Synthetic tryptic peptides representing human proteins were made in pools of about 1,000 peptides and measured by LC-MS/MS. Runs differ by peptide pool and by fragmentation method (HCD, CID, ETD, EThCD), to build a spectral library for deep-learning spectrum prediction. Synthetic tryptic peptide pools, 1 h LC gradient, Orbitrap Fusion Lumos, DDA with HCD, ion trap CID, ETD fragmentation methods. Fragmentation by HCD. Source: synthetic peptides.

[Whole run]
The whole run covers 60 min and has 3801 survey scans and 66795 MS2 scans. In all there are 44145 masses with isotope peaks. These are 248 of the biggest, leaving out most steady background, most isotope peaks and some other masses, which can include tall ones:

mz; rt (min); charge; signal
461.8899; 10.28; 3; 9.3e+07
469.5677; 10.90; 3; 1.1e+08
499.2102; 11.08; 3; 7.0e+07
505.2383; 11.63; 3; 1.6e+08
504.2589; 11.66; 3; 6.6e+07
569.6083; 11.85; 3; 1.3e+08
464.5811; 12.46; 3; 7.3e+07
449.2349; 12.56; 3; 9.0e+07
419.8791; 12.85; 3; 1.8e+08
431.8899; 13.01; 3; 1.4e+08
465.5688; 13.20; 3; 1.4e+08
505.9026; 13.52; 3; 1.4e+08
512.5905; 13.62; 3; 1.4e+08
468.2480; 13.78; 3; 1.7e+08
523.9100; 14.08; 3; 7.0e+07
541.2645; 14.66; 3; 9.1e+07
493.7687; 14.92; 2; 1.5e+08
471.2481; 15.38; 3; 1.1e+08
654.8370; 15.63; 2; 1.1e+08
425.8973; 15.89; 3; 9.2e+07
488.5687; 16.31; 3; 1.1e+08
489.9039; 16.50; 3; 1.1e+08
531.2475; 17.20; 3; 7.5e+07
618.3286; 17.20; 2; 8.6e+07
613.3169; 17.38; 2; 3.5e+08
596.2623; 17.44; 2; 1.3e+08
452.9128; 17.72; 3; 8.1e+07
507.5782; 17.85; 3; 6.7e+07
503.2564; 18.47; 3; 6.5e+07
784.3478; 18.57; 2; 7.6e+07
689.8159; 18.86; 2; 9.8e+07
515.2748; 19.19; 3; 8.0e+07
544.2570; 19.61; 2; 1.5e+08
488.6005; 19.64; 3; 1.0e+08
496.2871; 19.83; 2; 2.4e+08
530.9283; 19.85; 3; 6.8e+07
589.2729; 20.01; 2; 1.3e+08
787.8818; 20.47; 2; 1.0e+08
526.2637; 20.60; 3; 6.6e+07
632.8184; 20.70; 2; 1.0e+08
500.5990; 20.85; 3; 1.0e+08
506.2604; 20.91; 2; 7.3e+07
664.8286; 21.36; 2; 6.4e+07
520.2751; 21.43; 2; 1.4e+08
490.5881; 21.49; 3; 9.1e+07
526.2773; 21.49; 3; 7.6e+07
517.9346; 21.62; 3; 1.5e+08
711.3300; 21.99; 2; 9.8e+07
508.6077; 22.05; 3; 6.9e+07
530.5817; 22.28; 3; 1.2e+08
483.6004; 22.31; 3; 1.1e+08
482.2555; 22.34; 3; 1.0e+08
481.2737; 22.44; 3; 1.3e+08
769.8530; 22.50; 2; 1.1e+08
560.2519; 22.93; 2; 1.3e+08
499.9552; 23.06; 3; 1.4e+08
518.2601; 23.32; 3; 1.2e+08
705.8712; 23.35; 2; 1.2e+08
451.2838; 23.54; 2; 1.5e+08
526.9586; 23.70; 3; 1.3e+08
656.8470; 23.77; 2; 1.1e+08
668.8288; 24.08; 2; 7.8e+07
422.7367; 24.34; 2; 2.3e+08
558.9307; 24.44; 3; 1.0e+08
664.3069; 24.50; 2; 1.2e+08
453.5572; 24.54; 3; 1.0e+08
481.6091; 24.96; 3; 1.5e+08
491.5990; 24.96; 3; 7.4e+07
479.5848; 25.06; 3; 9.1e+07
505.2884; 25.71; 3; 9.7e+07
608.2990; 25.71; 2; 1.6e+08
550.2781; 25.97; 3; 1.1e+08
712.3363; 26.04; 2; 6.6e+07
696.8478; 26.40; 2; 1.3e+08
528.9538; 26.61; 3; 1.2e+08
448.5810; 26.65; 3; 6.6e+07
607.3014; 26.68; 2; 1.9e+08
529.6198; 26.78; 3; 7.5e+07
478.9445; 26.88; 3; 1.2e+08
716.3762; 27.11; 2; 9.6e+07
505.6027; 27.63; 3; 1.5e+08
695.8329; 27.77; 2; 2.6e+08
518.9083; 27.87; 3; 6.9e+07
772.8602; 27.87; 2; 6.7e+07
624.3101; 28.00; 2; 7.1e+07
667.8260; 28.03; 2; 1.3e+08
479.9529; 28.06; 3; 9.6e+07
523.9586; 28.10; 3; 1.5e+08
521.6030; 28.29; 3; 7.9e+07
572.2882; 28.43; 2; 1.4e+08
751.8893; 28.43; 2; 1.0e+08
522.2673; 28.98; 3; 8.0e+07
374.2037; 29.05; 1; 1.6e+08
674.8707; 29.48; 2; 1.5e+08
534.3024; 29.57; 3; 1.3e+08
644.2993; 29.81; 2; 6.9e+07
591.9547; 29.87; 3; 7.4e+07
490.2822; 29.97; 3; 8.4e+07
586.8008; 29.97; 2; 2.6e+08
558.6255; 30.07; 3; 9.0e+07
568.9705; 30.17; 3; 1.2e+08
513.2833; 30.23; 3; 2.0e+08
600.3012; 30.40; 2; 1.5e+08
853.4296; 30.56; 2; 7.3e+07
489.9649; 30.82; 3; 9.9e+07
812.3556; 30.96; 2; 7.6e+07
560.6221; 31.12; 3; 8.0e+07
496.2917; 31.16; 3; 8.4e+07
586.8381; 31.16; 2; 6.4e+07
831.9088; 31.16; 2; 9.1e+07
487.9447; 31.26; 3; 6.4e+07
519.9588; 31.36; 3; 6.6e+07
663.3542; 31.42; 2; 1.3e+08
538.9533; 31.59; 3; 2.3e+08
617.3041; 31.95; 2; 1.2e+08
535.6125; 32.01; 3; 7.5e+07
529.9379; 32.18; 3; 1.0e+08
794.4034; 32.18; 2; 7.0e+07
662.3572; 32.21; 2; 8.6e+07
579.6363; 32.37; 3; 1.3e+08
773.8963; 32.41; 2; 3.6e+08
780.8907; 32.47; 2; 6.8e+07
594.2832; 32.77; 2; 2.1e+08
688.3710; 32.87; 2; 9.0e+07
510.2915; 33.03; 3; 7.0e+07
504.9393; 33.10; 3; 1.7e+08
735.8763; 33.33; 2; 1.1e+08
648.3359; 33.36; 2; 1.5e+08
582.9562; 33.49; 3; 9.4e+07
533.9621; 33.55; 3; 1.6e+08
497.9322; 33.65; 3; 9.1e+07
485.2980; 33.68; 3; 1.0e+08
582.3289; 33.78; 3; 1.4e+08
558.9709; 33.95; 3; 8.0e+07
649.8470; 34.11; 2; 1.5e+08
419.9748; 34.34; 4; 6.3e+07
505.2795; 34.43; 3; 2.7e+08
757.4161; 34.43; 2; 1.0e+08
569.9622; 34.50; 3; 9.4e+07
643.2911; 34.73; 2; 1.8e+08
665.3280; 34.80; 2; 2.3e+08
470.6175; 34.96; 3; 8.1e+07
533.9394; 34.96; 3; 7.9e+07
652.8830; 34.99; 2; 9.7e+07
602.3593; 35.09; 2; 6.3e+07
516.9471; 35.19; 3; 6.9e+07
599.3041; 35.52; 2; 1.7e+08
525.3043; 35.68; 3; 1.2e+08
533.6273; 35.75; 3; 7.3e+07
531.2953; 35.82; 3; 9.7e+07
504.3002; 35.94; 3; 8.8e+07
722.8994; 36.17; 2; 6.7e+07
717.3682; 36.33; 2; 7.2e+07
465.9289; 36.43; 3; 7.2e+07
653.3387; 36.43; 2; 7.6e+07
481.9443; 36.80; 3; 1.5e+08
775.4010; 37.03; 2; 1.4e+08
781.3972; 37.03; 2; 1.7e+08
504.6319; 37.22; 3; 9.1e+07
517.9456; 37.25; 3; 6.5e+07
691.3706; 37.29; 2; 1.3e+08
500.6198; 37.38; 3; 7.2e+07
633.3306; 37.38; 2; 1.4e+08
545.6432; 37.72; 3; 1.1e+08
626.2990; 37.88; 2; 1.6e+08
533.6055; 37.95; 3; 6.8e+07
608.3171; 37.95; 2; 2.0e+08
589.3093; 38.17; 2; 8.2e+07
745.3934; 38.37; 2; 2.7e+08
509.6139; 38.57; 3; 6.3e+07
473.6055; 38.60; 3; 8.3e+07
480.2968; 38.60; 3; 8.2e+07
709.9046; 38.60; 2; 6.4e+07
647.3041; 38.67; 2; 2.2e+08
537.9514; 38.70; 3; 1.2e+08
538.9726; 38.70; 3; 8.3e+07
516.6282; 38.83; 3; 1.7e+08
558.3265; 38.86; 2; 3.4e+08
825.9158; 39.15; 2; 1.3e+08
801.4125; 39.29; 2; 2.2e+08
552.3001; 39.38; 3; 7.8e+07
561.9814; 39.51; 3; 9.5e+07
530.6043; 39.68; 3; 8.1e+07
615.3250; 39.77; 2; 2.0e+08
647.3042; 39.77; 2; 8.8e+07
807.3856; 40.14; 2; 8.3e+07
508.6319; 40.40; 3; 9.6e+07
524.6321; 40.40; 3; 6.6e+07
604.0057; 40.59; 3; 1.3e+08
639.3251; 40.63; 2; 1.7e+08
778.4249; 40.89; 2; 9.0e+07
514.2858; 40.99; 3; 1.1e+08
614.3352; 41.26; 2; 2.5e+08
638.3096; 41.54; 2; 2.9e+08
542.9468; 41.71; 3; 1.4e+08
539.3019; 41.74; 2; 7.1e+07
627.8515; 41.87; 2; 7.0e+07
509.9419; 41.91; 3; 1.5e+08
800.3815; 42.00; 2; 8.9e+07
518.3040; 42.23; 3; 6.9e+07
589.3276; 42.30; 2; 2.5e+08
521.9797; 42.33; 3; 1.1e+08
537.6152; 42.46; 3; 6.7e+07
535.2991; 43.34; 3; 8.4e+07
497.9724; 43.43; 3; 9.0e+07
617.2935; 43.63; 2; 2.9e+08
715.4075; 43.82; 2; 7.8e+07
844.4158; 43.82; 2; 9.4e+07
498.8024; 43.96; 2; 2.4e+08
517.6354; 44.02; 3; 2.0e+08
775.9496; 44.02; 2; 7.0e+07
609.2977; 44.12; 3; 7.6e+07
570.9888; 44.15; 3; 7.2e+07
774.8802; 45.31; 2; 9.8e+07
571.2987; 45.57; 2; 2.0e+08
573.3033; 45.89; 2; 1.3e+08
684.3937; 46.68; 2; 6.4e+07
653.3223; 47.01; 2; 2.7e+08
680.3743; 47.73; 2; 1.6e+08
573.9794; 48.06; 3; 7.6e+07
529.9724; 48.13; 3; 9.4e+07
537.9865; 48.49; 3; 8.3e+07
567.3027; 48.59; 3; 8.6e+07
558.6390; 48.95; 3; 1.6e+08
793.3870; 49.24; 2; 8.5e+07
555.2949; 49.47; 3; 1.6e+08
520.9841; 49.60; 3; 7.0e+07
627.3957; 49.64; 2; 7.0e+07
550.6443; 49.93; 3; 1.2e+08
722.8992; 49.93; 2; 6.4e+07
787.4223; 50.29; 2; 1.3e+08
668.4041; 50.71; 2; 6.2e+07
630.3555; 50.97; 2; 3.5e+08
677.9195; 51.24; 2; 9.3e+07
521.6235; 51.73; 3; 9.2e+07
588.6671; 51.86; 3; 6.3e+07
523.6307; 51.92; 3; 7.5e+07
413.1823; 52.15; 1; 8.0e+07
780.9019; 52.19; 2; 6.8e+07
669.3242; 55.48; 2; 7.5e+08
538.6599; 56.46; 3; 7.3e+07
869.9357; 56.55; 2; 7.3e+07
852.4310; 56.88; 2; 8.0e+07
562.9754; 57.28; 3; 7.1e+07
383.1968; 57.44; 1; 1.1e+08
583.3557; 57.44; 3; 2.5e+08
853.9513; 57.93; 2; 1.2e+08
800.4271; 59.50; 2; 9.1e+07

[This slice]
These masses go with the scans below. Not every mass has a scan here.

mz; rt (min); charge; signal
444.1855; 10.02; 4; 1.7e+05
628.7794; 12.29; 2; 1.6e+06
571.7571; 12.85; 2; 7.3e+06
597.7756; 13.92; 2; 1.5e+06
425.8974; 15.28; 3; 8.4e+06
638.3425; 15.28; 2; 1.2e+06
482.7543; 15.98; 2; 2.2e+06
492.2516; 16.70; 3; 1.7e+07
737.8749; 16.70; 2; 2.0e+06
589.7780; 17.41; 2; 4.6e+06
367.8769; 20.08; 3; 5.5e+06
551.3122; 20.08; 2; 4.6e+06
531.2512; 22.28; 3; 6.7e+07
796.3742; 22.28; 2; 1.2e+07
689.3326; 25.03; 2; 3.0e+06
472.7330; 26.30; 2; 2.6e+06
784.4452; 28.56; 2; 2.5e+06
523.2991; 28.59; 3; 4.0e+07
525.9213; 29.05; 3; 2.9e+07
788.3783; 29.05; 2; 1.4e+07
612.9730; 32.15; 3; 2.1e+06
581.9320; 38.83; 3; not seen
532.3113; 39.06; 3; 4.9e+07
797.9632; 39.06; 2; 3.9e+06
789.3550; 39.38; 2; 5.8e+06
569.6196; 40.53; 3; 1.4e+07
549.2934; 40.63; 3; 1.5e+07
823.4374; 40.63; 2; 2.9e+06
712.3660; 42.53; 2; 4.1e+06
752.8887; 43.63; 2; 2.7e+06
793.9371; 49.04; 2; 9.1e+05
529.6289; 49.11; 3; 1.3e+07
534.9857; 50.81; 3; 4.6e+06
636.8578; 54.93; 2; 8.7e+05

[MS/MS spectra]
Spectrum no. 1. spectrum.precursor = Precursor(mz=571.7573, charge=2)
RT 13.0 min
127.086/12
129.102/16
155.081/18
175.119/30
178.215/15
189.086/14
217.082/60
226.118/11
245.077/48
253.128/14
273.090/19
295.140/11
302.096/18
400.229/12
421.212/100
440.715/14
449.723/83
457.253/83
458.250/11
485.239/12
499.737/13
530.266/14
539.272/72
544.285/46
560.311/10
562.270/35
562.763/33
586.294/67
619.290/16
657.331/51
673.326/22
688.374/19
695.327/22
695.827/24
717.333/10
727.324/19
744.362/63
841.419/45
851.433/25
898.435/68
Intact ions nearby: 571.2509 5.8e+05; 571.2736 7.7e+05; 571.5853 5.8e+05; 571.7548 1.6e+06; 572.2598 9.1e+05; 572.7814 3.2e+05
Best hit: DEGPSAEGPQR [99%]
Assignments: 127.086 (GP-CO internal), 155.081 (GP internal), 175.119 (y1), 217.082 (a2), 226.118 (PQ internal), 245.077 (b2), 302.096 (b3), 400.229 (y3), 421.212 (y8^2), 440.715 (y9-H2O^2), 449.723 (y9^2), 457.253 (y4), 458.250 (y4 isotope), 586.294 (y5), 657.331 (y6), 744.362 (y7), 841.419 (y8), 898.435 (y9)

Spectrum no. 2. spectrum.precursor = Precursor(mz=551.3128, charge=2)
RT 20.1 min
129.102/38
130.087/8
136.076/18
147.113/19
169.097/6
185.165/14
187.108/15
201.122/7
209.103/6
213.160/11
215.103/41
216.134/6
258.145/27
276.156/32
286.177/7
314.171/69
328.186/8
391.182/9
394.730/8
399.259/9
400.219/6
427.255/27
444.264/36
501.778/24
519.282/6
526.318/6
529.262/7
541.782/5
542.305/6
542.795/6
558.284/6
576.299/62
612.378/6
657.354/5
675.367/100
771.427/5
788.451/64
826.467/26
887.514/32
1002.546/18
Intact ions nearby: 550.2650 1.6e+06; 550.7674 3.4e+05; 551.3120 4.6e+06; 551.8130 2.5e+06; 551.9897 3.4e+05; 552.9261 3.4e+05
Best hit: VDVIVGKDEK [99%]
Assignments: 129.102 (y1-H2O), 130.087 (y1-NH3), 147.113 (y1), 185.165 (VI-CO internal), 187.108 (a2), 213.160 (VI internal), 215.103 (b2), 258.145 (y2-H2O), 276.156 (y2), 286.177 (a3), 314.171 (b3), 328.186 (DVI internal), 391.182 (y3), 394.730 (y7^2), 399.259 (a4), 400.219 (VGKD internal), 427.255 (b4), 444.264 (y8^2), 501.778 (y9^2), 519.282 (y4), 526.318 (b5), 542.305 (precursor-H2O^2), 542.795 (precursor-NH3^2), 558.284 (y5-H2O), 576.299 (y5), 657.354 (y6-H2O), 675.367 (y6), 771.427 (y7-NH3), 788.451 (y7), 826.467 (b8), 887.514 (y8), 1002.546 (y9)

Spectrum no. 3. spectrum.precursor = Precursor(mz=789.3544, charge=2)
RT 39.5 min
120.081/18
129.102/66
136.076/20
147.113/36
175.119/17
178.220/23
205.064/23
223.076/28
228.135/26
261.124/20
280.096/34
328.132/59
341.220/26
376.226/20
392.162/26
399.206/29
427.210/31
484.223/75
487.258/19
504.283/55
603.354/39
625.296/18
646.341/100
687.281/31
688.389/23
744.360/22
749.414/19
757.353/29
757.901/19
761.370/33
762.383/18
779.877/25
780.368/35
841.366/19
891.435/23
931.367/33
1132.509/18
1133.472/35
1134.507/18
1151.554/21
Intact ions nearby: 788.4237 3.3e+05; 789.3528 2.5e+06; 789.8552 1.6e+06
Best hit: MPYLKEEPYFGM[Oxidation]G [99%]
Assignments: 120.081 (immonium F), 136.076 (immonium Y), 205.064 (y2-H2O), 223.076 (y2), 280.096 (y3), 392.162 (b3), 687.281 (y6), 744.360 (b6-H2O), 757.353 (precursor-CH4SO^2), 762.383 (b6), 891.435 (b7), 1134.507 (b9-NH3), 1151.554 (b9)

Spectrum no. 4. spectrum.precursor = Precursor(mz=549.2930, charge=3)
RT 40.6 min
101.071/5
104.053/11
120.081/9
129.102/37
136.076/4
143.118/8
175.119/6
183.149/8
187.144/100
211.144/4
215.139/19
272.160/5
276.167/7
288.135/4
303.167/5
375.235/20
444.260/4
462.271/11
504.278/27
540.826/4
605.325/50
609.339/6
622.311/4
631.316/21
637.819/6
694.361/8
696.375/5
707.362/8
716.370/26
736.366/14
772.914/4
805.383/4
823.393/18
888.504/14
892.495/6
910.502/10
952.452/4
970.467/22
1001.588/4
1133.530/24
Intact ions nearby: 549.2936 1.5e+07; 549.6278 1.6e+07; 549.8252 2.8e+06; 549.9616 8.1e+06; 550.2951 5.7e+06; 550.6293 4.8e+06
Best hit: TLGIKYFSMTEVTR [99%]
Assignments: 104.053 (immonium M), 120.081 (immonium F), 136.076 (immonium Y), 175.119 (y1), 187.144 (a2), 215.139 (b2), 272.160 (b3), 276.167 (y2), 303.167 (y5^2), 375.235 (y3), 462.271 (GIKY internal), 504.278 (y4), 605.325 (y5), 622.311 (y10-H2O^2), 631.316 (y10^2), 707.362 (y12-H2O^2), 716.370 (y12^2), 736.366 (y6), 772.914 (y13^2), 805.383 (y7-H2O), 823.393 (y7), 892.495 (b8-H2O), 910.502 (b8), 952.452 (y8-H2O), 970.467 (y8), 1133.530 (y9)

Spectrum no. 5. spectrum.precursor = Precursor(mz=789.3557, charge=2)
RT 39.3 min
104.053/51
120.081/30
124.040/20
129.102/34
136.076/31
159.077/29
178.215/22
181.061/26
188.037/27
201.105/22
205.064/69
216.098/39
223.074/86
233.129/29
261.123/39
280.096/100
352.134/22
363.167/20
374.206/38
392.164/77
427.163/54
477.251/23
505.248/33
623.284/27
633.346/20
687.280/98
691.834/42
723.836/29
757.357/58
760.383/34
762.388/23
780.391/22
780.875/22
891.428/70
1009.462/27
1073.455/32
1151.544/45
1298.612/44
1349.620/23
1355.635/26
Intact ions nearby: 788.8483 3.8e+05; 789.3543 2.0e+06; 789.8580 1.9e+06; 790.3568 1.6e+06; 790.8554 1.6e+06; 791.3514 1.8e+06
The same precursor as scan 3 and at about the same time. Recurring here: that scan's b3, b6, b7, b9, y2, y3 and y6.
Best hit: MPYLKEEPYFGM[Oxidation]G [99%]
Assignments: 104.053 (immonium M), 120.081 (immonium F), 136.076 (immonium Y), 159.077 (y2-CH4SO), 201.105 (a2), 205.064 (y2-H2O), 216.098 (y3-CH4SO), 223.074 (y2), 233.129 (PY-CO internal), 261.123 (PY internal), 280.096 (y3), 352.134 (FGM[Oxidation] internal), 363.167 (y4-CH4SO), 374.206 (PYL internal), 392.164 (b3), 427.163 (y4), 477.251 (a4), 505.248 (b4), 623.284 (y6-CH4SO), 633.346 (b5), 687.280 (y6), 691.834 (y12-CH4SO^2), 723.836 (y12^2), 757.357 (precursor-CH4SO^2), 760.383 (PYLKEE internal), 762.388 (b6), 891.428 (b7), 1009.462 (y9-CH4SO), 1073.455 (y9), 1151.544 (b9), 1298.612 (b10), 1355.635 (b11)

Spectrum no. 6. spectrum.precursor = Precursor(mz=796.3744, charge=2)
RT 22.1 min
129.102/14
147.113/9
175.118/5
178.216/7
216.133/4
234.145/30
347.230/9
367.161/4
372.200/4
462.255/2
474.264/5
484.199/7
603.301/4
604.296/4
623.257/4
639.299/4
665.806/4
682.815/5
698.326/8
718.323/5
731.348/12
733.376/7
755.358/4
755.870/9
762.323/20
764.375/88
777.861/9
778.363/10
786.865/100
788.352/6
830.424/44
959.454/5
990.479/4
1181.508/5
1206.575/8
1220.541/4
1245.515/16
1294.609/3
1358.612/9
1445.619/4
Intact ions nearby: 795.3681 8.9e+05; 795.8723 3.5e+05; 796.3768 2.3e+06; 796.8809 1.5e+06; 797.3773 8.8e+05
Best hit: KGWNM[Oxidation]EPPSSDISK [99%]
Assignments: 129.102 (y1-H2O), 147.113 (y1), 216.133 (y2-H2O), 234.145 (y2), 347.230 (y3), 372.200 (b3), 462.255 (y4), 484.199 (PPSSD internal), 623.257 (b11^2), 698.326 (b6-CH4SO), 733.376 (y7), 762.323 (b6), 764.375 (precursor-CH4SO^2), 830.424 (y8), 959.454 (y9), 1181.508 (b11-CH4SO), 1220.541 (y11), 1245.515 (b11), 1294.609 (b12-CH4SO), 1358.612 (b12), 1445.619 (b13)

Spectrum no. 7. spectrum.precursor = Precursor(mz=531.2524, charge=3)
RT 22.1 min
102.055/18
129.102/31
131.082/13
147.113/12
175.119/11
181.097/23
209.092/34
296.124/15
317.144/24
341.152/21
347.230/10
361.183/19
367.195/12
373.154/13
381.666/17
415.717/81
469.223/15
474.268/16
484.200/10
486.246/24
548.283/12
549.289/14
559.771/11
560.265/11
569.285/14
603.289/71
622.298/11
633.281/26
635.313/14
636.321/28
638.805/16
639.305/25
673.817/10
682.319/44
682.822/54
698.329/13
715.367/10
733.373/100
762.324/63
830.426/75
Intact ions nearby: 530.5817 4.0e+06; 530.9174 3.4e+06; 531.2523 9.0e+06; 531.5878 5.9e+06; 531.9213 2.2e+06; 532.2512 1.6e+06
The same neutral mass as scan 6, at another charge and at about the same time. Recurring here: scan 6's b6, y1, y3, y7 and y8.
Best hit: KGWNM[Oxidation]EPPSSDISK [99%]
Assignments: 102.055 (immonium E), 129.102 (y1-H2O), 147.113 (y1), 317.144 (b5^2), 347.230 (y3), 373.154 (b6-NH3^2), 381.666 (b6^2), 415.717 (y8^2), 469.223 (b4-NH3), 484.200 (PPSSD internal), 486.246 (b4), 549.289 (y5), 569.285 (b5-CH4SO), 633.281 (b5), 636.321 (y6), 698.329 (b6-CH4SO), 715.367 (y7-H2O), 733.373 (y7), 762.324 (b6), 830.426 (y8)

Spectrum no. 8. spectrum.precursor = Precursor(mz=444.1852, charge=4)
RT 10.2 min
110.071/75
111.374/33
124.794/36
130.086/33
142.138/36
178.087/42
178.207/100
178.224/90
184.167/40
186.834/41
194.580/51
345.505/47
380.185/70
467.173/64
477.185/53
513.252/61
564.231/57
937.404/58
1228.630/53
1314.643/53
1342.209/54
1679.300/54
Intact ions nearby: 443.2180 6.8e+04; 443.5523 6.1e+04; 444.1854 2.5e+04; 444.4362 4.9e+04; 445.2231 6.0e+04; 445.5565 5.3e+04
Best hit: no reliable match

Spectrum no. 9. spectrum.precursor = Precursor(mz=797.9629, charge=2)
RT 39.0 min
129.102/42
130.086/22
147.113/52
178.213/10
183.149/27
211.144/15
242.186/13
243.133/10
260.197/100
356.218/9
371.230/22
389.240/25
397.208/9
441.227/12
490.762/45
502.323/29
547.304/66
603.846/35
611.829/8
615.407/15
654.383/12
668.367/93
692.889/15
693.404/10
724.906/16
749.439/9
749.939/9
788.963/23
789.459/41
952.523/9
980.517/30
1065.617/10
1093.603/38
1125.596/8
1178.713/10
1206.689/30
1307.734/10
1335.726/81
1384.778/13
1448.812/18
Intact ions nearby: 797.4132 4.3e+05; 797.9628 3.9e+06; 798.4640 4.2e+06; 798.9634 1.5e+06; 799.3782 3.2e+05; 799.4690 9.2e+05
Best hit: PLGEQERAVILELK [99%]
Assignments: 129.102 (y1-H2O), 130.086 (y1-NH3), 147.113 (y1), 183.149 (a2), 211.144 (b2), 242.186 (y2-H2O), 243.133 (LE internal), 260.197 (y2), 356.218 (ILE internal), 371.230 (y3-H2O), 389.240 (y3), 397.208 (b4), 441.227 (b8^2), 490.762 (b9^2), 502.323 (y4), 547.304 (b10^2), 603.846 (b11^2), 615.407 (y5), 668.367 (b12^2), 692.889 (y12^2), 724.906 (b13^2), 749.439 (y13^2), 749.939 (y13^2 isotope), 788.963 (precursor-H2O^2), 789.459 (precursor-H2O^2 isotope), 952.523 (a9), 980.517 (b9), 1065.617 (a10), 1093.603 (b10), 1206.689 (b11), 1307.734 (a12), 1335.726 (b12), 1384.778 (y12), 1448.812 (b13)

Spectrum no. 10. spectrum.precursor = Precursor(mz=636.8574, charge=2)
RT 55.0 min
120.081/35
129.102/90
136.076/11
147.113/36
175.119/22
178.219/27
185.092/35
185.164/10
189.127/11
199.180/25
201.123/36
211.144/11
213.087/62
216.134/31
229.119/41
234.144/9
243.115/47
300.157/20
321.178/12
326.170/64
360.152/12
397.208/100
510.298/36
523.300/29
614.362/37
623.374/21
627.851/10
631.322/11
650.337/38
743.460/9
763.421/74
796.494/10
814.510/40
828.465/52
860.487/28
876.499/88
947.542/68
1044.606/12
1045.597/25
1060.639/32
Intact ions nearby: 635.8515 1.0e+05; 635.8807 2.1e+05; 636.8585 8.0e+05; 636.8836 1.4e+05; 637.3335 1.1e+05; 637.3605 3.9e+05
Best hit: DPLAILSEISKS [99%]
Assignments: 185.092 (a2), 201.123 (LS internal), 211.144 (PL internal), 213.087 (b2), 216.134 (y2-H2O), 234.144 (y2), 321.178 (y3), 326.170 (b3), 397.208 (b4), 510.298 (b5), 623.374 (b6), 627.851 (precursor-H2O^2), 650.337 (y6), 763.421 (y7), 876.499 (y8), 947.542 (y9), 1060.639 (y10)

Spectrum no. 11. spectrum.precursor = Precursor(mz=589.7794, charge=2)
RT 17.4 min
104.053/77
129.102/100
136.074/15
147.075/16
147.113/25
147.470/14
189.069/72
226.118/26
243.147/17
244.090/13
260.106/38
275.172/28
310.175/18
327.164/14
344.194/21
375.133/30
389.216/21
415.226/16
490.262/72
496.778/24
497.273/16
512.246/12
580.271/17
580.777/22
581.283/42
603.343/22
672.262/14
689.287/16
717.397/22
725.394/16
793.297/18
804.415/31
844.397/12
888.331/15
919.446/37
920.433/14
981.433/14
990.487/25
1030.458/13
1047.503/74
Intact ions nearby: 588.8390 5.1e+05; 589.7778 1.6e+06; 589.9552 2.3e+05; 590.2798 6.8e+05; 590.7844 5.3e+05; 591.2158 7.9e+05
Best hit: MGADSNITNKAG [99%]
Assignments: 104.053 (immonium M), 147.075 (y2), 189.069 (b2), 243.147 (NK internal), 244.090 (GAD internal), 260.106 (b3), 275.172 (y3), 344.194 (TNK internal), 375.133 (b4), 389.216 (y4), 415.226 (TNKA internal), 490.262 (y5), 580.777 (precursor-H2O^2), 603.343 (y6), 672.262 (b7-NH3), 689.287 (b7), 717.397 (y7), 804.415 (y8), 919.446 (y9), 990.487 (y10), 1047.503 (y11)

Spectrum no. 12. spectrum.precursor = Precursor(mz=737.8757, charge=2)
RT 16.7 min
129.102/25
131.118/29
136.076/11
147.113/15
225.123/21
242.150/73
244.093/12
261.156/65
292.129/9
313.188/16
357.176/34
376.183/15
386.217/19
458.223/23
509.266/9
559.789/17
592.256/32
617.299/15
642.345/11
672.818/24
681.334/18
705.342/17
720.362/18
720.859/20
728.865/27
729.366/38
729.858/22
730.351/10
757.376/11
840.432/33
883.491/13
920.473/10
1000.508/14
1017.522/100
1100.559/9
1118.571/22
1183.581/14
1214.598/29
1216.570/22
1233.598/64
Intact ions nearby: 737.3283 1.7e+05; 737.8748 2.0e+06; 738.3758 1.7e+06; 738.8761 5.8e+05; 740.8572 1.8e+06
Best hit: LQDTPSKISEDNK [99%]
Assignments: 129.102 (y1-H2O), 147.113 (y1), 225.123 (b2-NH3), 242.150 (b2), 244.093 (QD internal), 261.156 (y2), 313.188 (PSK internal), 357.176 (b3), 376.183 (y3), 458.223 (b4), 509.266 (y9^2), 559.789 (y10^2), 592.256 (y5), 617.299 (y11^2), 642.345 (PSKISE internal), 672.818 (y12-NH3^2), 681.334 (y12^2), 705.342 (y6), 728.865 (precursor-H2O^2), 729.366 (precursor-NH3^2), 729.858 (precursor-NH3^2 isotope), 730.351 (precursor-NH3^2 2nd isotope), 883.491 (b8), 920.473 (y8), 1017.522 (y9), 1100.559 (y10-H2O), 1118.571 (y10), 1214.598 (b11), 1216.570 (y11-NH3), 1233.598 (y11)

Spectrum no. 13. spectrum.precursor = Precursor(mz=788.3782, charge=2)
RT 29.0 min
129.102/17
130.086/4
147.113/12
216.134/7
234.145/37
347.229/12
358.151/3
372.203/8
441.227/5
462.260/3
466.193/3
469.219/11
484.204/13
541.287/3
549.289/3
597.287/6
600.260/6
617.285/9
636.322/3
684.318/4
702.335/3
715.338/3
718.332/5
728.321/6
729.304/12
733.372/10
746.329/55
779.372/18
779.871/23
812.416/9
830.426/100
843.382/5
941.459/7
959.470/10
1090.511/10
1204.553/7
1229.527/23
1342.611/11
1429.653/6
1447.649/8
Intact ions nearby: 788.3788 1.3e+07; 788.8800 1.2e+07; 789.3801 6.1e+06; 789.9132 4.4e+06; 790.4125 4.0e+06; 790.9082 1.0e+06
Compared with scan 6, this peptide measures about 15.99 Da lighter. The peaks in common include scan 6's b3, y1, y2, y3, y4, y7, y8 and y9. Shifted by that mass: that scan's b6 to 746.329, b11 to 1229.527, b12 to 1342.611, b13 to 1429.653, y11 to 1204.553.
Best hit: KGWNMEPPSSDISK [99%]
Assignments: 129.102 (y1-H2O), 130.086 (y1-NH3), 147.113 (y1), 216.134 (y2-H2O), 234.145 (y2), 347.229 (y3), 358.151 (GWN internal), 372.203 (b3), 462.260 (y4), 469.219 (b4-NH3), 484.204 (PPSSD internal), 549.289 (y5), 597.287 (PPSSDI internal), 600.260 (b5-NH3), 617.285 (b5), 636.322 (y6), 718.332 (a6), 728.321 (b6-H2O), 729.304 (b6-NH3), 733.372 (y7), 746.329 (b6), 779.372 (precursor-H2O^2), 779.871 (precursor-NH3^2), 812.416 (y8-H2O), 830.426 (y8), 843.382 (b7), 941.459 (y9-H2O), 959.470 (y9), 1090.511 (y10), 1204.553 (y11), 1229.527 (b11), 1342.611 (b12), 1429.653 (b13), 1447.649 (y13)

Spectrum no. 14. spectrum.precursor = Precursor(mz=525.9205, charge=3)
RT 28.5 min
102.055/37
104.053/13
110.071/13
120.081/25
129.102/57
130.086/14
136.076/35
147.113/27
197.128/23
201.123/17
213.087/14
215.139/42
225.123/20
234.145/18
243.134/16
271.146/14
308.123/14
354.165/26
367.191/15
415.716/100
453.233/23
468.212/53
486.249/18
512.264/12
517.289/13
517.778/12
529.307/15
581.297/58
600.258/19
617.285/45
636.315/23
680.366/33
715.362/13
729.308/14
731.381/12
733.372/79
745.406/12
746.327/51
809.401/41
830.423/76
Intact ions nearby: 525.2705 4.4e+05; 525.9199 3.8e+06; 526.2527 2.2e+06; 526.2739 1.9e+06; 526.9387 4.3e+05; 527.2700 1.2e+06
The same neutral mass as scan 13, at another charge and at about the same time. Shared peaks include that scan's b5, b6, y1, y2, y6, y7 and y8.
Best hit: KGWNMEPPSSDISK [99%]
Assignments: 102.055 (immonium E), 104.053 (immonium M), 129.102 (y1-H2O), 130.086 (y1-NH3), 147.113 (y1), 201.123 (IS internal), 234.145 (y2), 367.191 (y7^2), 415.716 (y8^2), 486.249 (b4), 600.258 (b5-NH3), 617.285 (b5), 636.315 (y6), 715.362 (y7-H2O), 729.308 (b6-NH3), 733.372 (y7), 746.327 (b6), 830.423 (y8)

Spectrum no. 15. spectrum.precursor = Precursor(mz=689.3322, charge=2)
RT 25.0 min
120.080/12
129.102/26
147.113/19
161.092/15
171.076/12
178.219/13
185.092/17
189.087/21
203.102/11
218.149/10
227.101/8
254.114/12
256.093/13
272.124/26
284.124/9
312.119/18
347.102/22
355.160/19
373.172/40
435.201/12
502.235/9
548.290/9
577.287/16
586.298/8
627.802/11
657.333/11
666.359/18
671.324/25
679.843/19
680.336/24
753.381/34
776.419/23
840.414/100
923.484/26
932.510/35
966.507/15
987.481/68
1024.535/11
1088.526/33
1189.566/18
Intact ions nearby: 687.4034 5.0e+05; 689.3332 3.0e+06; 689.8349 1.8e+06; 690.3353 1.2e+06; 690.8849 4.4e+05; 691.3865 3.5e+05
Best hit: STTTFSSTM[Oxidation]SLAK [99%]
Assignments: 120.080 (immonium F), 129.102 (y1-H2O), 147.113 (y1), 161.092 (a2), 171.076 (b2-H2O), 185.092 (TT-H2O internal), 189.087 (b2), 203.102 (TT internal), 218.149 (y2), 272.124 (b3-H2O), 373.172 (b4-H2O), 657.333 (precursor-CH4SO^2), 753.381 (y7), 776.419 (y8-CH4SO), 840.414 (y8), 923.484 (y9-CH4SO), 987.481 (y9), 1024.535 (y10-CH4SO), 1088.526 (y10), 1189.566 (y11)

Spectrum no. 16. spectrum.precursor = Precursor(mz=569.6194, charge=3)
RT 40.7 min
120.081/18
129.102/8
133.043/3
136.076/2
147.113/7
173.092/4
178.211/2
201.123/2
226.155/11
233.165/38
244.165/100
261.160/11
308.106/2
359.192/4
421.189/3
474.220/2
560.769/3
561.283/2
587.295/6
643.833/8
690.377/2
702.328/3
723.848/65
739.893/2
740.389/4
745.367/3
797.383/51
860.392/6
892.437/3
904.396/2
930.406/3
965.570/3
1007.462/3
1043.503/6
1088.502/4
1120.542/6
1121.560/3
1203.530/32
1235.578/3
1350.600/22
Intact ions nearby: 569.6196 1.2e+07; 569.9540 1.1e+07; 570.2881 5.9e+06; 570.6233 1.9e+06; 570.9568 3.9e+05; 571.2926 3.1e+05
Best hit: IFC[Carbamidomethyl]IRISDDIDDPK [99%]
Assignments: 120.081 (immonium F), 129.102 (y1-H2O), 133.043 (immonium C(cam)), 147.113 (y1), 201.123 (IS internal), 226.155 (y2-H2O), 233.165 (a2), 244.165 (y2), 261.160 (b2), 308.106 (FC[Carbamidomethyl] internal), 359.192 (y3), 421.189 (b3), 474.220 (y4), 643.833 (y11^2), 690.377 (b5), 702.328 (y6), 723.848 (y12^2), 797.383 (y13^2), 904.396 (y8), 1120.542 (b9), 1121.560 (b9 isotope)

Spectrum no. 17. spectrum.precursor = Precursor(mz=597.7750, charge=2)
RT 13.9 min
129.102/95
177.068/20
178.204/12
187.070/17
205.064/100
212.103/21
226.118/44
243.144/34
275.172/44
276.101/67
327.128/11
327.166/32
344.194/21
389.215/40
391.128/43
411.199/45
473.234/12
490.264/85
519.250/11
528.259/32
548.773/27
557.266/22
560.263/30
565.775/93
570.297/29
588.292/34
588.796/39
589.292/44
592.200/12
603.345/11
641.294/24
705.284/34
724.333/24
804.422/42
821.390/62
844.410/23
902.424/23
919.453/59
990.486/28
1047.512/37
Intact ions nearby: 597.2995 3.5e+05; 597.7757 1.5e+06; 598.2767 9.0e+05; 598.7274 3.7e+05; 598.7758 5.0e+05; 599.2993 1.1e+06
Against scan 11, the neutral mass is about 15.99 Da heavier. Shared peaks include that scan's y3, y4, y5, y6, y8, y9, y10 and y11. Shifted by that mass: that scan's b2 to 205.064, b3 to 276.101, b4 to 391.128, b7 to 705.284.
Best hit: M[Oxidation]GADSNITNKAG [99%]
Assignments: 177.068 (a2), 187.070 (AD internal), 205.064 (b2), 212.103 (b3-CH4SO), 243.144 (NK internal), 275.172 (y3), 276.101 (b3), 327.128 (b4-CH4SO), 344.194 (TNK internal), 389.215 (y4), 391.128 (b4), 473.234 (y5-NH3), 490.264 (y5), 560.263 (b11^2), 565.775 (precursor-CH4SO^2), 592.200 (b6), 603.345 (y6), 641.294 (b7-CH4SO), 705.284 (b7), 804.422 (y8), 902.424 (y9-NH3), 919.453 (y9), 990.486 (y10), 1047.512 (y11)

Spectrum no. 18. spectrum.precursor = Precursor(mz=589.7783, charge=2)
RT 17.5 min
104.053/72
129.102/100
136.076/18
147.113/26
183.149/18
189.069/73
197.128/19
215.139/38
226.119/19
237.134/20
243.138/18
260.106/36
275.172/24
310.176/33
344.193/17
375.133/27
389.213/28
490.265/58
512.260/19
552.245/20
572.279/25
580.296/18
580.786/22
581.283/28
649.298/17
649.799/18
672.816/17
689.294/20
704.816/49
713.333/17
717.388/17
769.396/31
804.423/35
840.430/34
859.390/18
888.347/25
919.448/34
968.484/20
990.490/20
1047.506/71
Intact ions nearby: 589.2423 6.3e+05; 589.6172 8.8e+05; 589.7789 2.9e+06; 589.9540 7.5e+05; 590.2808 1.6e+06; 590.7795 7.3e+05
The same precursor as scan 11 and at about the same time. Recurring here: that scan's y3, y4, y5, y7, y8, y9, y10 and y11.
Best hit: MGADSNITNKAG [99%]
Assignments: 104.053 (immonium M), 189.069 (b2), 197.128 (IT-H2O internal), 215.139 (IT internal), 260.106 (b3), 275.172 (y3), 344.193 (TNK internal), 375.133 (b4), 389.213 (y4), 490.265 (y5), 689.294 (b7), 717.388 (y7), 804.423 (y8), 919.448 (y9), 990.490 (y10), 1047.506 (y11)

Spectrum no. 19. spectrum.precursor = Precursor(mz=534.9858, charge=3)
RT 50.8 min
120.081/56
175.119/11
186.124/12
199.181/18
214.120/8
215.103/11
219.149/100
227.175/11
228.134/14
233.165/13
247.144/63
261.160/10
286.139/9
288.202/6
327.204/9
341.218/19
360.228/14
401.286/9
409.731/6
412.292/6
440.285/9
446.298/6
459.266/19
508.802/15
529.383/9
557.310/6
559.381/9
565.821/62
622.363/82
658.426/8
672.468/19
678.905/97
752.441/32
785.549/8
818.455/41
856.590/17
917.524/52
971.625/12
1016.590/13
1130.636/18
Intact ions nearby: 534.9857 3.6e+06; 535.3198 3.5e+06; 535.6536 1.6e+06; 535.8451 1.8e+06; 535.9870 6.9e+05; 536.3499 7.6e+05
Best hit: VFLLNVVC[Carbamidomethyl]EKLIR [99%]
Assignments: 120.081 (immonium F), 175.119 (y1), 186.124 (NV-CO internal), 199.181 (LL-CO internal), 214.120 (NV internal), 219.149 (a2), 227.175 (LL internal), 228.134 (LN internal), 233.165 (FL-CO internal), 247.144 (b2), 261.160 (FL internal), 288.202 (y2), 327.204 (LNV internal), 341.218 (LLN internal), 360.228 (b3), 401.286 (y3), 409.731 (y6^2), 440.285 (LLNV internal), 459.266 (y7^2), 508.802 (y8^2), 529.383 (y4), 557.310 (y9-NH3^2), 565.821 (y9^2), 622.363 (y10^2), 658.426 (y5), 678.905 (y11^2), 752.441 (y12^2), 818.455 (y6), 917.524 (y7), 1016.590 (y8), 1130.636 (y9)

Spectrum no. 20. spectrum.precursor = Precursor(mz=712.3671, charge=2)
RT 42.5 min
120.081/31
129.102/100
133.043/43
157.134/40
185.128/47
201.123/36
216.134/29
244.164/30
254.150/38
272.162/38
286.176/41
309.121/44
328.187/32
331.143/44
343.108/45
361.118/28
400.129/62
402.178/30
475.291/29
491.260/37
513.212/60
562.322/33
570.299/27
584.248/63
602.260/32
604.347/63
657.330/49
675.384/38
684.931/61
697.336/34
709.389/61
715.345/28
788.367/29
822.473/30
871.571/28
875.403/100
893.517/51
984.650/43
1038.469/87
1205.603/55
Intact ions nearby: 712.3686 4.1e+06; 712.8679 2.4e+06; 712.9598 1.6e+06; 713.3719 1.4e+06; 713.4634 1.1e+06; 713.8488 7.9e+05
Best hit: EAC[Carbamidomethyl]GLAIFSKQIS [99%]
Assignments: 120.081 (immonium F), 133.043 (immonium C(cam)), 201.123 (y2-H2O), 331.143 (C[Carbamidomethyl]GL internal), 343.108 (b3-H2O), 361.118 (b3), 400.129 (b4-H2O), 402.178 (AC[Carbamidomethyl]GL internal), 475.291 (y4), 491.260 (FSKQ internal), 513.212 (b5-H2O), 562.322 (y5), 584.248 (b6-H2O), 602.260 (b6), 697.336 (b7-H2O), 709.389 (y6), 715.345 (b7), 822.473 (y7), 893.517 (y8), 1205.603 (b11)

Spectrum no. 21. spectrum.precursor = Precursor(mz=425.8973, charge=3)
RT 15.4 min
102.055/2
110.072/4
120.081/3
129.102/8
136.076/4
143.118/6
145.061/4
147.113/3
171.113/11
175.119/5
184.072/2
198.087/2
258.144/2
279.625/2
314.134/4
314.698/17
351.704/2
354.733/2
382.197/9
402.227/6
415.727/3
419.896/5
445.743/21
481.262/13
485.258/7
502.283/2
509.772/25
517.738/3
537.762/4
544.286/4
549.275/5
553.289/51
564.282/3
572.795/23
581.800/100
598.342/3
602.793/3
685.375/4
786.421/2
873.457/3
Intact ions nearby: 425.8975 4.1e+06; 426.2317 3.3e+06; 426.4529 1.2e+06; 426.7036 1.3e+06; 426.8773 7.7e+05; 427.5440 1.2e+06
Best hit: LGSGASTSLGGRGR [99%]
Assignments: 143.118 (a2), 145.061 (GS internal), 171.113 (b2), 175.119 (y1), 258.144 (b3), 351.704 (y7^2), 402.227 (y8^2), 419.896 (precursor-H2O^3), 445.743 (y9^2), 481.262 (y10^2), 485.258 (y5-NH3), 502.283 (y5), 509.772 (y11^2), 544.286 (y12-H2O^2), 553.289 (y12^2), 572.795 (y13-H2O^2), 581.800 (y13^2), 598.342 (y6-NH3), 685.375 (y7-NH3), 786.421 (y8-NH3), 873.457 (y9-NH3)

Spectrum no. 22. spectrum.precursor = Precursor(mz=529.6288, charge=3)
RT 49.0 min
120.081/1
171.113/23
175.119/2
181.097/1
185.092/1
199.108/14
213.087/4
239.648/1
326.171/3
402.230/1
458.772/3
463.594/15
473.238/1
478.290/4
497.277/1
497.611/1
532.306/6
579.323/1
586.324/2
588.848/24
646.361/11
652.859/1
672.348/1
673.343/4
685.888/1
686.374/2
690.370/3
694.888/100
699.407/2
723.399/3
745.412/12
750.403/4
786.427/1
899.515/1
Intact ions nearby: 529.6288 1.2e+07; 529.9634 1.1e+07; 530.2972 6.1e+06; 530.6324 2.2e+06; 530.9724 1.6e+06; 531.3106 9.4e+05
Best hit: PTPDLFLLPDRFR [99%]
Assignments: 120.081 (immonium F), 171.113 (a2), 175.119 (y1), 181.097 (b2-H2O), 185.092 (PD-CO internal), 199.108 (b2), 213.087 (PD internal), 239.648 (y3^2), 326.171 (PDL internal), 402.230 (y6^2), 458.772 (y7^2), 463.594 (y11^3), 473.238 (PDLF internal), 478.290 (y3), 497.277 (y12^3), 497.611 (y12^3 isotope), 532.306 (y8^2), 586.324 (PDLFL internal), 588.848 (y9^2), 646.361 (y10^2), 673.343 (y5-NH3), 685.888 (y11-H2O^2), 686.374 (y11-NH3^2), 690.370 (y5), 694.888 (y11^2), 699.407 (PDLFLL internal), 745.412 (y12^2), 786.427 (y6-NH3), 899.515 (y7-NH3)

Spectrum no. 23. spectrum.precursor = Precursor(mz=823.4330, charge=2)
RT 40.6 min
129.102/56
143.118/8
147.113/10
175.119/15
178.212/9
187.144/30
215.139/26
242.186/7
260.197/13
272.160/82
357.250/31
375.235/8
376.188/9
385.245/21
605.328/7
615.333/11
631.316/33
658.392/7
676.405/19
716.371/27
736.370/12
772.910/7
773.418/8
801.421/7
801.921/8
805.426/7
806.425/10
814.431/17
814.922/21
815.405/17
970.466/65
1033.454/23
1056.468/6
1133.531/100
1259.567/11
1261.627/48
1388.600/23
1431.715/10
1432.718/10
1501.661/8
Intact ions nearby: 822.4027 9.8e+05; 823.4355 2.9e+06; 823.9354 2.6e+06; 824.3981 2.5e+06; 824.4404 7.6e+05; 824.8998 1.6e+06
Same neutral mass as scan 4, at another charge and at about the same time. Recurring here: that scan's y3, y5, y6, y8, y9, y10^2, y12^2 and y13^2.
Best hit: TLGIKYFSMTEVTR [99%]
Assignments: 175.119 (y1), 187.144 (a2), 215.139 (b2), 242.186 (IK internal), 272.160 (b3), 357.250 (a4), 375.235 (y3), 385.245 (b4), 605.328 (y5), 631.316 (y10^2), 658.392 (b6-H2O), 676.405 (b6), 716.371 (y12^2), 736.370 (y6), 772.910 (y13^2), 773.418 (y13^2 isotope), 814.431 (precursor-H2O^2), 814.922 (precursor-NH3^2), 970.466 (y8), 1133.531 (y9), 1261.627 (y10)

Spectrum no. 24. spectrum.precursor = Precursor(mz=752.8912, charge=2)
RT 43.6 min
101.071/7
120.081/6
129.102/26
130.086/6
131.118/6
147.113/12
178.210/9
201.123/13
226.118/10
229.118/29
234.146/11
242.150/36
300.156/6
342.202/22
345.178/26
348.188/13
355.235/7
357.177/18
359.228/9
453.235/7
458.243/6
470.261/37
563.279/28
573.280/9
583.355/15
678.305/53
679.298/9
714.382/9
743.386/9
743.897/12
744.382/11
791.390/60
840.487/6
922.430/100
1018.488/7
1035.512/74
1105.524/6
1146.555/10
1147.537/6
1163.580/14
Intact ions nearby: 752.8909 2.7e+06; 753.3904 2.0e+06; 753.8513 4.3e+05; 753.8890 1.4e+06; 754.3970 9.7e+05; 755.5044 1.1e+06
Best hit: unassigned

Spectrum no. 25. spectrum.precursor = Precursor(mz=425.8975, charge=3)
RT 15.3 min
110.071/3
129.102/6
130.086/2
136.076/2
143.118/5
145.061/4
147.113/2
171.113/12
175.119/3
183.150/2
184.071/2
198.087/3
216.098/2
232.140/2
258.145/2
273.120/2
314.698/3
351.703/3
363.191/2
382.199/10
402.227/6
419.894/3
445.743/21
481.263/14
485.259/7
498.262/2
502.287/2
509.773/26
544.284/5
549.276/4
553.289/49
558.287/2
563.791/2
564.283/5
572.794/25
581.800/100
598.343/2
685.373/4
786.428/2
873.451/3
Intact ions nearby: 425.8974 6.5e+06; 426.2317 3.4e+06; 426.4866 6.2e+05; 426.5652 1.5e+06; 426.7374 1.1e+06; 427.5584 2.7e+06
The same precursor as scan 21 and at about the same time. Recurring here: scan 21's y5, y7^2, y8^2, y9^2, y10^2, y11^2, y12^2 and y13^2.
Best hit: LGSGASTSLGGRGR [99%]
Assignments: 143.118 (a2), 145.061 (GS internal), 171.113 (b2), 175.119 (y1), 198.087 (SGA-H2O internal), 216.098 (SGA internal), 232.140 (y2), 258.145 (b3), 273.120 (GSGA internal), 351.703 (y7^2), 402.227 (y8^2), 419.894 (precursor-H2O^3), 445.743 (y9^2), 481.263 (y10^2), 485.259 (y5-NH3), 502.287 (y5), 509.773 (y11^2), 544.284 (y12-H2O^2), 553.289 (y12^2), 572.794 (y13-H2O^2), 581.800 (y13^2), 598.343 (y6-NH3), 685.373 (y7-NH3), 786.428 (y8-NH3), 873.451 (y9-NH3)

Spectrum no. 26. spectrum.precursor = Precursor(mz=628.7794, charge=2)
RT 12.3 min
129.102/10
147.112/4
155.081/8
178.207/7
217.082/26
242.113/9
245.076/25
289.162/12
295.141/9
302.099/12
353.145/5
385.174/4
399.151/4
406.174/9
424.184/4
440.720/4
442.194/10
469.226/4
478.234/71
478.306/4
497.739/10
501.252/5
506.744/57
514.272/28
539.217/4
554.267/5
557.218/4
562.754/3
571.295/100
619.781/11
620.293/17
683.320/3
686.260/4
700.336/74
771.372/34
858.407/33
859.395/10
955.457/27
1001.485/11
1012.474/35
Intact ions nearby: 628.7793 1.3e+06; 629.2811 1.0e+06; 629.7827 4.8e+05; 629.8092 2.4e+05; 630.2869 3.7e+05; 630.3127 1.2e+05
Against scan 1, the neutral mass is about 114.04 Da heavier. Shared peaks include that scan's b2 and b3. Moved by the same mass: scan 1's y1 to 289.162 (y2 here), y3 to 514.272 (y4 here), y4 to 571.295 (y5 here), y5 to 700.336 (y6 here), y6 to 771.372 (y7 here).
Best hit: DEGPSAEGPQRN [99%]
Assignments: 155.081 (GP internal), 217.082 (a2), 242.113 (GPS internal), 245.076 (b2), 289.162 (y2), 302.099 (b3), 385.174 (PSAE internal), 399.151 (b4), 442.194 (PSAEG internal), 469.226 (y9-H2O^2), 478.234 (y9^2), 497.739 (y10-H2O^2), 506.744 (y10^2), 514.272 (y4), 539.217 (b6-H2O), 554.267 (y5-NH3), 557.218 (b6), 562.754 (b11^2), 571.295 (y5), 619.781 (precursor-H2O^2), 683.320 (y6-NH3), 686.260 (b7), 700.336 (y6), 771.372 (y7), 858.407 (y8), 955.457 (y9), 1012.474 (y10)

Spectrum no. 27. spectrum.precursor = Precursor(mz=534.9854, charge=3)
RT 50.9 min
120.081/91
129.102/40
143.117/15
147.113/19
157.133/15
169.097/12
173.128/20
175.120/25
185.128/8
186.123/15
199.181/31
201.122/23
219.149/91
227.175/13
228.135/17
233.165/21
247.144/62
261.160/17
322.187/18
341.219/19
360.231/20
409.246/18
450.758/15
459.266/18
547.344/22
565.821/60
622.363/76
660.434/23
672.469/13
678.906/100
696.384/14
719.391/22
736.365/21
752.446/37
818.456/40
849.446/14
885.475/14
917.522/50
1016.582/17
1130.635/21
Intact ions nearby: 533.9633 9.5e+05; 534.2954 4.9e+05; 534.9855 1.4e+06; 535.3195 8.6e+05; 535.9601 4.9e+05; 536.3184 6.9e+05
The same precursor as scan 19 and at about the same time. Recurring here: scan 19's y6, y7, y7^2, y9, y9^2, y10^2, y11^2 and y12^2.
Best hit: VFLLNVVC[Carbamidomethyl]EKLIR [99%]
Assignments: 120.081 (immonium F), 175.120 (y1), 199.181 (LL-CO internal), 219.149 (a2), 227.175 (LL internal), 228.135 (LN internal), 233.165 (FL-CO internal), 247.144 (b2), 261.160 (FL internal), 341.219 (LLN internal), 360.231 (b3), 459.266 (y7^2), 565.821 (y9^2), 622.363 (y10^2), 678.906 (y11^2), 752.446 (y12^2), 818.456 (y6), 917.522 (y7), 1130.635 (y9)

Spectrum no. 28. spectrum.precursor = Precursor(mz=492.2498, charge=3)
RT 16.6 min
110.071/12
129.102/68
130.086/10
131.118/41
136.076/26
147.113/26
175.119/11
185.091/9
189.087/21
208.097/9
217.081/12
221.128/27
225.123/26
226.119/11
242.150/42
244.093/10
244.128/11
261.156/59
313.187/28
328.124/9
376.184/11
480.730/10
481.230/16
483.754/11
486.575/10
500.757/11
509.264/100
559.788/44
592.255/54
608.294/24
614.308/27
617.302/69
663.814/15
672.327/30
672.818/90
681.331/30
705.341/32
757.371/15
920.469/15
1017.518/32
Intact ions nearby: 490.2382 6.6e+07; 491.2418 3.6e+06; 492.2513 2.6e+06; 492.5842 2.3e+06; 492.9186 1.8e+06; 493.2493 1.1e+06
The same neutral mass as scan 12, at another charge and at about the same time. The peaks in common include scan 12's y5, y6, y8, y9, y9^2, y10^2, y11^2 and y12^2.
Best hit: LQDTPSKISEDNK [99%]
Assignments: 129.102 (y1-H2O), 130.086 (y1-NH3), 147.113 (y1), 185.091 (PS internal), 189.087 (DT-CO internal), 217.081 (DT internal), 225.123 (b2-NH3), 242.150 (b2), 244.093 (QD internal), 244.128 (y2-NH3), 261.156 (y2), 313.187 (PSK internal), 376.184 (y3), 486.575 (precursor-NH3^3), 509.264 (y9^2), 559.788 (y10^2), 592.255 (y5), 608.294 (y11-H2O^2), 617.302 (y11^2), 672.327 (y12-H2O^2), 672.818 (y12-NH3^2), 681.331 (y12^2), 705.341 (y6), 920.469 (y8), 1017.518 (y9)

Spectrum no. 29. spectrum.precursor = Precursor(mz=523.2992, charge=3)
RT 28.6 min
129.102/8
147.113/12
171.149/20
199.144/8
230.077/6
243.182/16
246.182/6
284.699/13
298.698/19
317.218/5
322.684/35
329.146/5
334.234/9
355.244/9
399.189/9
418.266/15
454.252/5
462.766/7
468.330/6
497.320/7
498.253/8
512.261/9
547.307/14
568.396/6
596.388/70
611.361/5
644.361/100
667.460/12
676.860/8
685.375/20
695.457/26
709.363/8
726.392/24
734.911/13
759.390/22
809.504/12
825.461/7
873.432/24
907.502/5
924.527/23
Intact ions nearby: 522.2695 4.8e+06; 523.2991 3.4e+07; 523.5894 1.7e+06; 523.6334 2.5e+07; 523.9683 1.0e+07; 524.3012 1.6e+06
Best hit: VVRLQVNDPETAVK [99%]
Assignments: 129.102 (y1-H2O), 147.113 (y1), 171.149 (a2), 199.144 (b2), 230.077 (ND internal), 246.182 (y2), 298.698 (b5^2), 317.218 (y3), 322.684 (y6^2), 329.146 (VND internal), 355.244 (b3), 399.189 (PETA internal), 418.266 (y4), 454.252 (b8-NH3^2), 462.766 (b8^2), 468.330 (b4), 497.320 (VRLQ internal), 498.253 (PETAV internal), 547.307 (y5), 568.396 (a5), 596.388 (b5), 644.361 (y6), 667.460 (a6), 676.860 (y12-NH3^2), 685.375 (y12^2), 695.457 (b6), 726.392 (y13-NH3^2), 734.911 (y13^2), 759.390 (y7), 809.504 (b7), 873.432 (y8), 907.502 (b8-NH3), 924.527 (b8)

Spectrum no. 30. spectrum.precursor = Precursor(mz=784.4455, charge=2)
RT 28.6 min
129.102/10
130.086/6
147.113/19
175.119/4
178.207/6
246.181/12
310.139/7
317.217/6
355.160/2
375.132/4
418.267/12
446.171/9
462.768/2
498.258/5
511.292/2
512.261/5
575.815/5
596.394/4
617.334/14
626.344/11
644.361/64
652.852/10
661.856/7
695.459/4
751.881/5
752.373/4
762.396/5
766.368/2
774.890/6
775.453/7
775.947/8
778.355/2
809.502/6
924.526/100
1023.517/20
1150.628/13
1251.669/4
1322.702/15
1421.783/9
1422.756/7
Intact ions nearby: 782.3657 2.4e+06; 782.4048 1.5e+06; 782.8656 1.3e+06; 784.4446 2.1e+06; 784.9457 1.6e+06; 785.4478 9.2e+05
Same neutral mass as scan 29, at another charge and at about the same time. Shared peaks include that scan's b7, b8, b8^2, y1, y2, y3, y4 and y6.
Best hit: VVRLQVNDPETAVK [99%]
Assignments: 129.102 (y1-H2O), 130.086 (y1-NH3), 147.113 (y1), 246.181 (y2), 317.217 (y3), 418.267 (y4), 462.768 (b8^2), 498.258 (PETAV internal), 511.292 (b9^2), 575.815 (b10^2), 596.394 (b5), 617.334 (b11-H2O^2), 626.344 (b11^2), 644.361 (y6), 652.852 (b12-H2O^2), 661.856 (b12^2), 695.459 (b6), 809.502 (b7), 924.526 (b8), 1150.628 (b10), 1251.669 (b11), 1322.702 (b12), 1421.783 (b13)

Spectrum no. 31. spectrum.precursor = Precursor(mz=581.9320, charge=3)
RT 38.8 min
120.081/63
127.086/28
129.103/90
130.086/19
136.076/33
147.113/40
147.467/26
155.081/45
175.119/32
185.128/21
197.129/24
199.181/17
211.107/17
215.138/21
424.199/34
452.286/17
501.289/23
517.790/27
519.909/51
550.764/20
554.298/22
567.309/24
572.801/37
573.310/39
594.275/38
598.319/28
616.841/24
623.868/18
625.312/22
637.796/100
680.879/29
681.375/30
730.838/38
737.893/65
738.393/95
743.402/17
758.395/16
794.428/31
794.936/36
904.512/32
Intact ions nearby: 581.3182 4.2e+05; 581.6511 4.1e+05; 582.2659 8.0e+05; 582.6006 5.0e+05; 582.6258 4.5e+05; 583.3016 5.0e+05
Best hit: unknown

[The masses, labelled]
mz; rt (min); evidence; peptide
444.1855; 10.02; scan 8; not assigned
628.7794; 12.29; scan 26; DEGPSAEGPQRN
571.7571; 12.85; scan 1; DEGPSAEGPQR
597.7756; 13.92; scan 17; M[Oxidation]GADSNITNKAG
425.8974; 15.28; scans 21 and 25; LGSGASTSLGGRGR
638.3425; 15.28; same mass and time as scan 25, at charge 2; LGSGASTSLGGRGR
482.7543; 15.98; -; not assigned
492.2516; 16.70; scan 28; LQDTPSKISEDNK
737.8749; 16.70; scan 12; LQDTPSKISEDNK
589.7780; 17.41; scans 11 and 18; MGADSNITNKAG
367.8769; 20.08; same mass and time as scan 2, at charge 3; VDVIVGKDEK
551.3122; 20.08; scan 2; VDVIVGKDEK
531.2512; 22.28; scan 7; KGWNM[Oxidation]EPPSSDISK
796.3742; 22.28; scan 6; KGWNM[Oxidation]EPPSSDISK
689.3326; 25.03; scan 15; STTTFSSTM[Oxidation]SLAK
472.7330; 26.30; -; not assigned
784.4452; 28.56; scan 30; VVRLQVNDPETAVK
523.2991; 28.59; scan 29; VVRLQVNDPETAVK
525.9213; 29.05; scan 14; KGWNMEPPSSDISK
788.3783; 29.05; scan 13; KGWNMEPPSSDISK
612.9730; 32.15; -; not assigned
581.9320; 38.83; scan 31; not assigned
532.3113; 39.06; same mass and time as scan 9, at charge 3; PLGEQERAVILELK
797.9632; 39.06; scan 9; PLGEQERAVILELK
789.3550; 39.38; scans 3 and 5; MPYLKEEPYFGM[Oxidation]G
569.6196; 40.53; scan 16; IFC[Carbamidomethyl]IRISDDIDDPK
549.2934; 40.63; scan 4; TLGIKYFSMTEVTR
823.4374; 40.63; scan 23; TLGIKYFSMTEVTR
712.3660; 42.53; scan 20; EAC[Carbamidomethyl]GLAIFSKQIS
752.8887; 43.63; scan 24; not assigned
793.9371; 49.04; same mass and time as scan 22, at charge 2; PTPDLFLLPDRFR
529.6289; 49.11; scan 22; PTPDLFLLPDRFR
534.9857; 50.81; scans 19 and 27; VFLLNVVC[Carbamidomethyl]EKLIR
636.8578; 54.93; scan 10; DPLAILSEISKS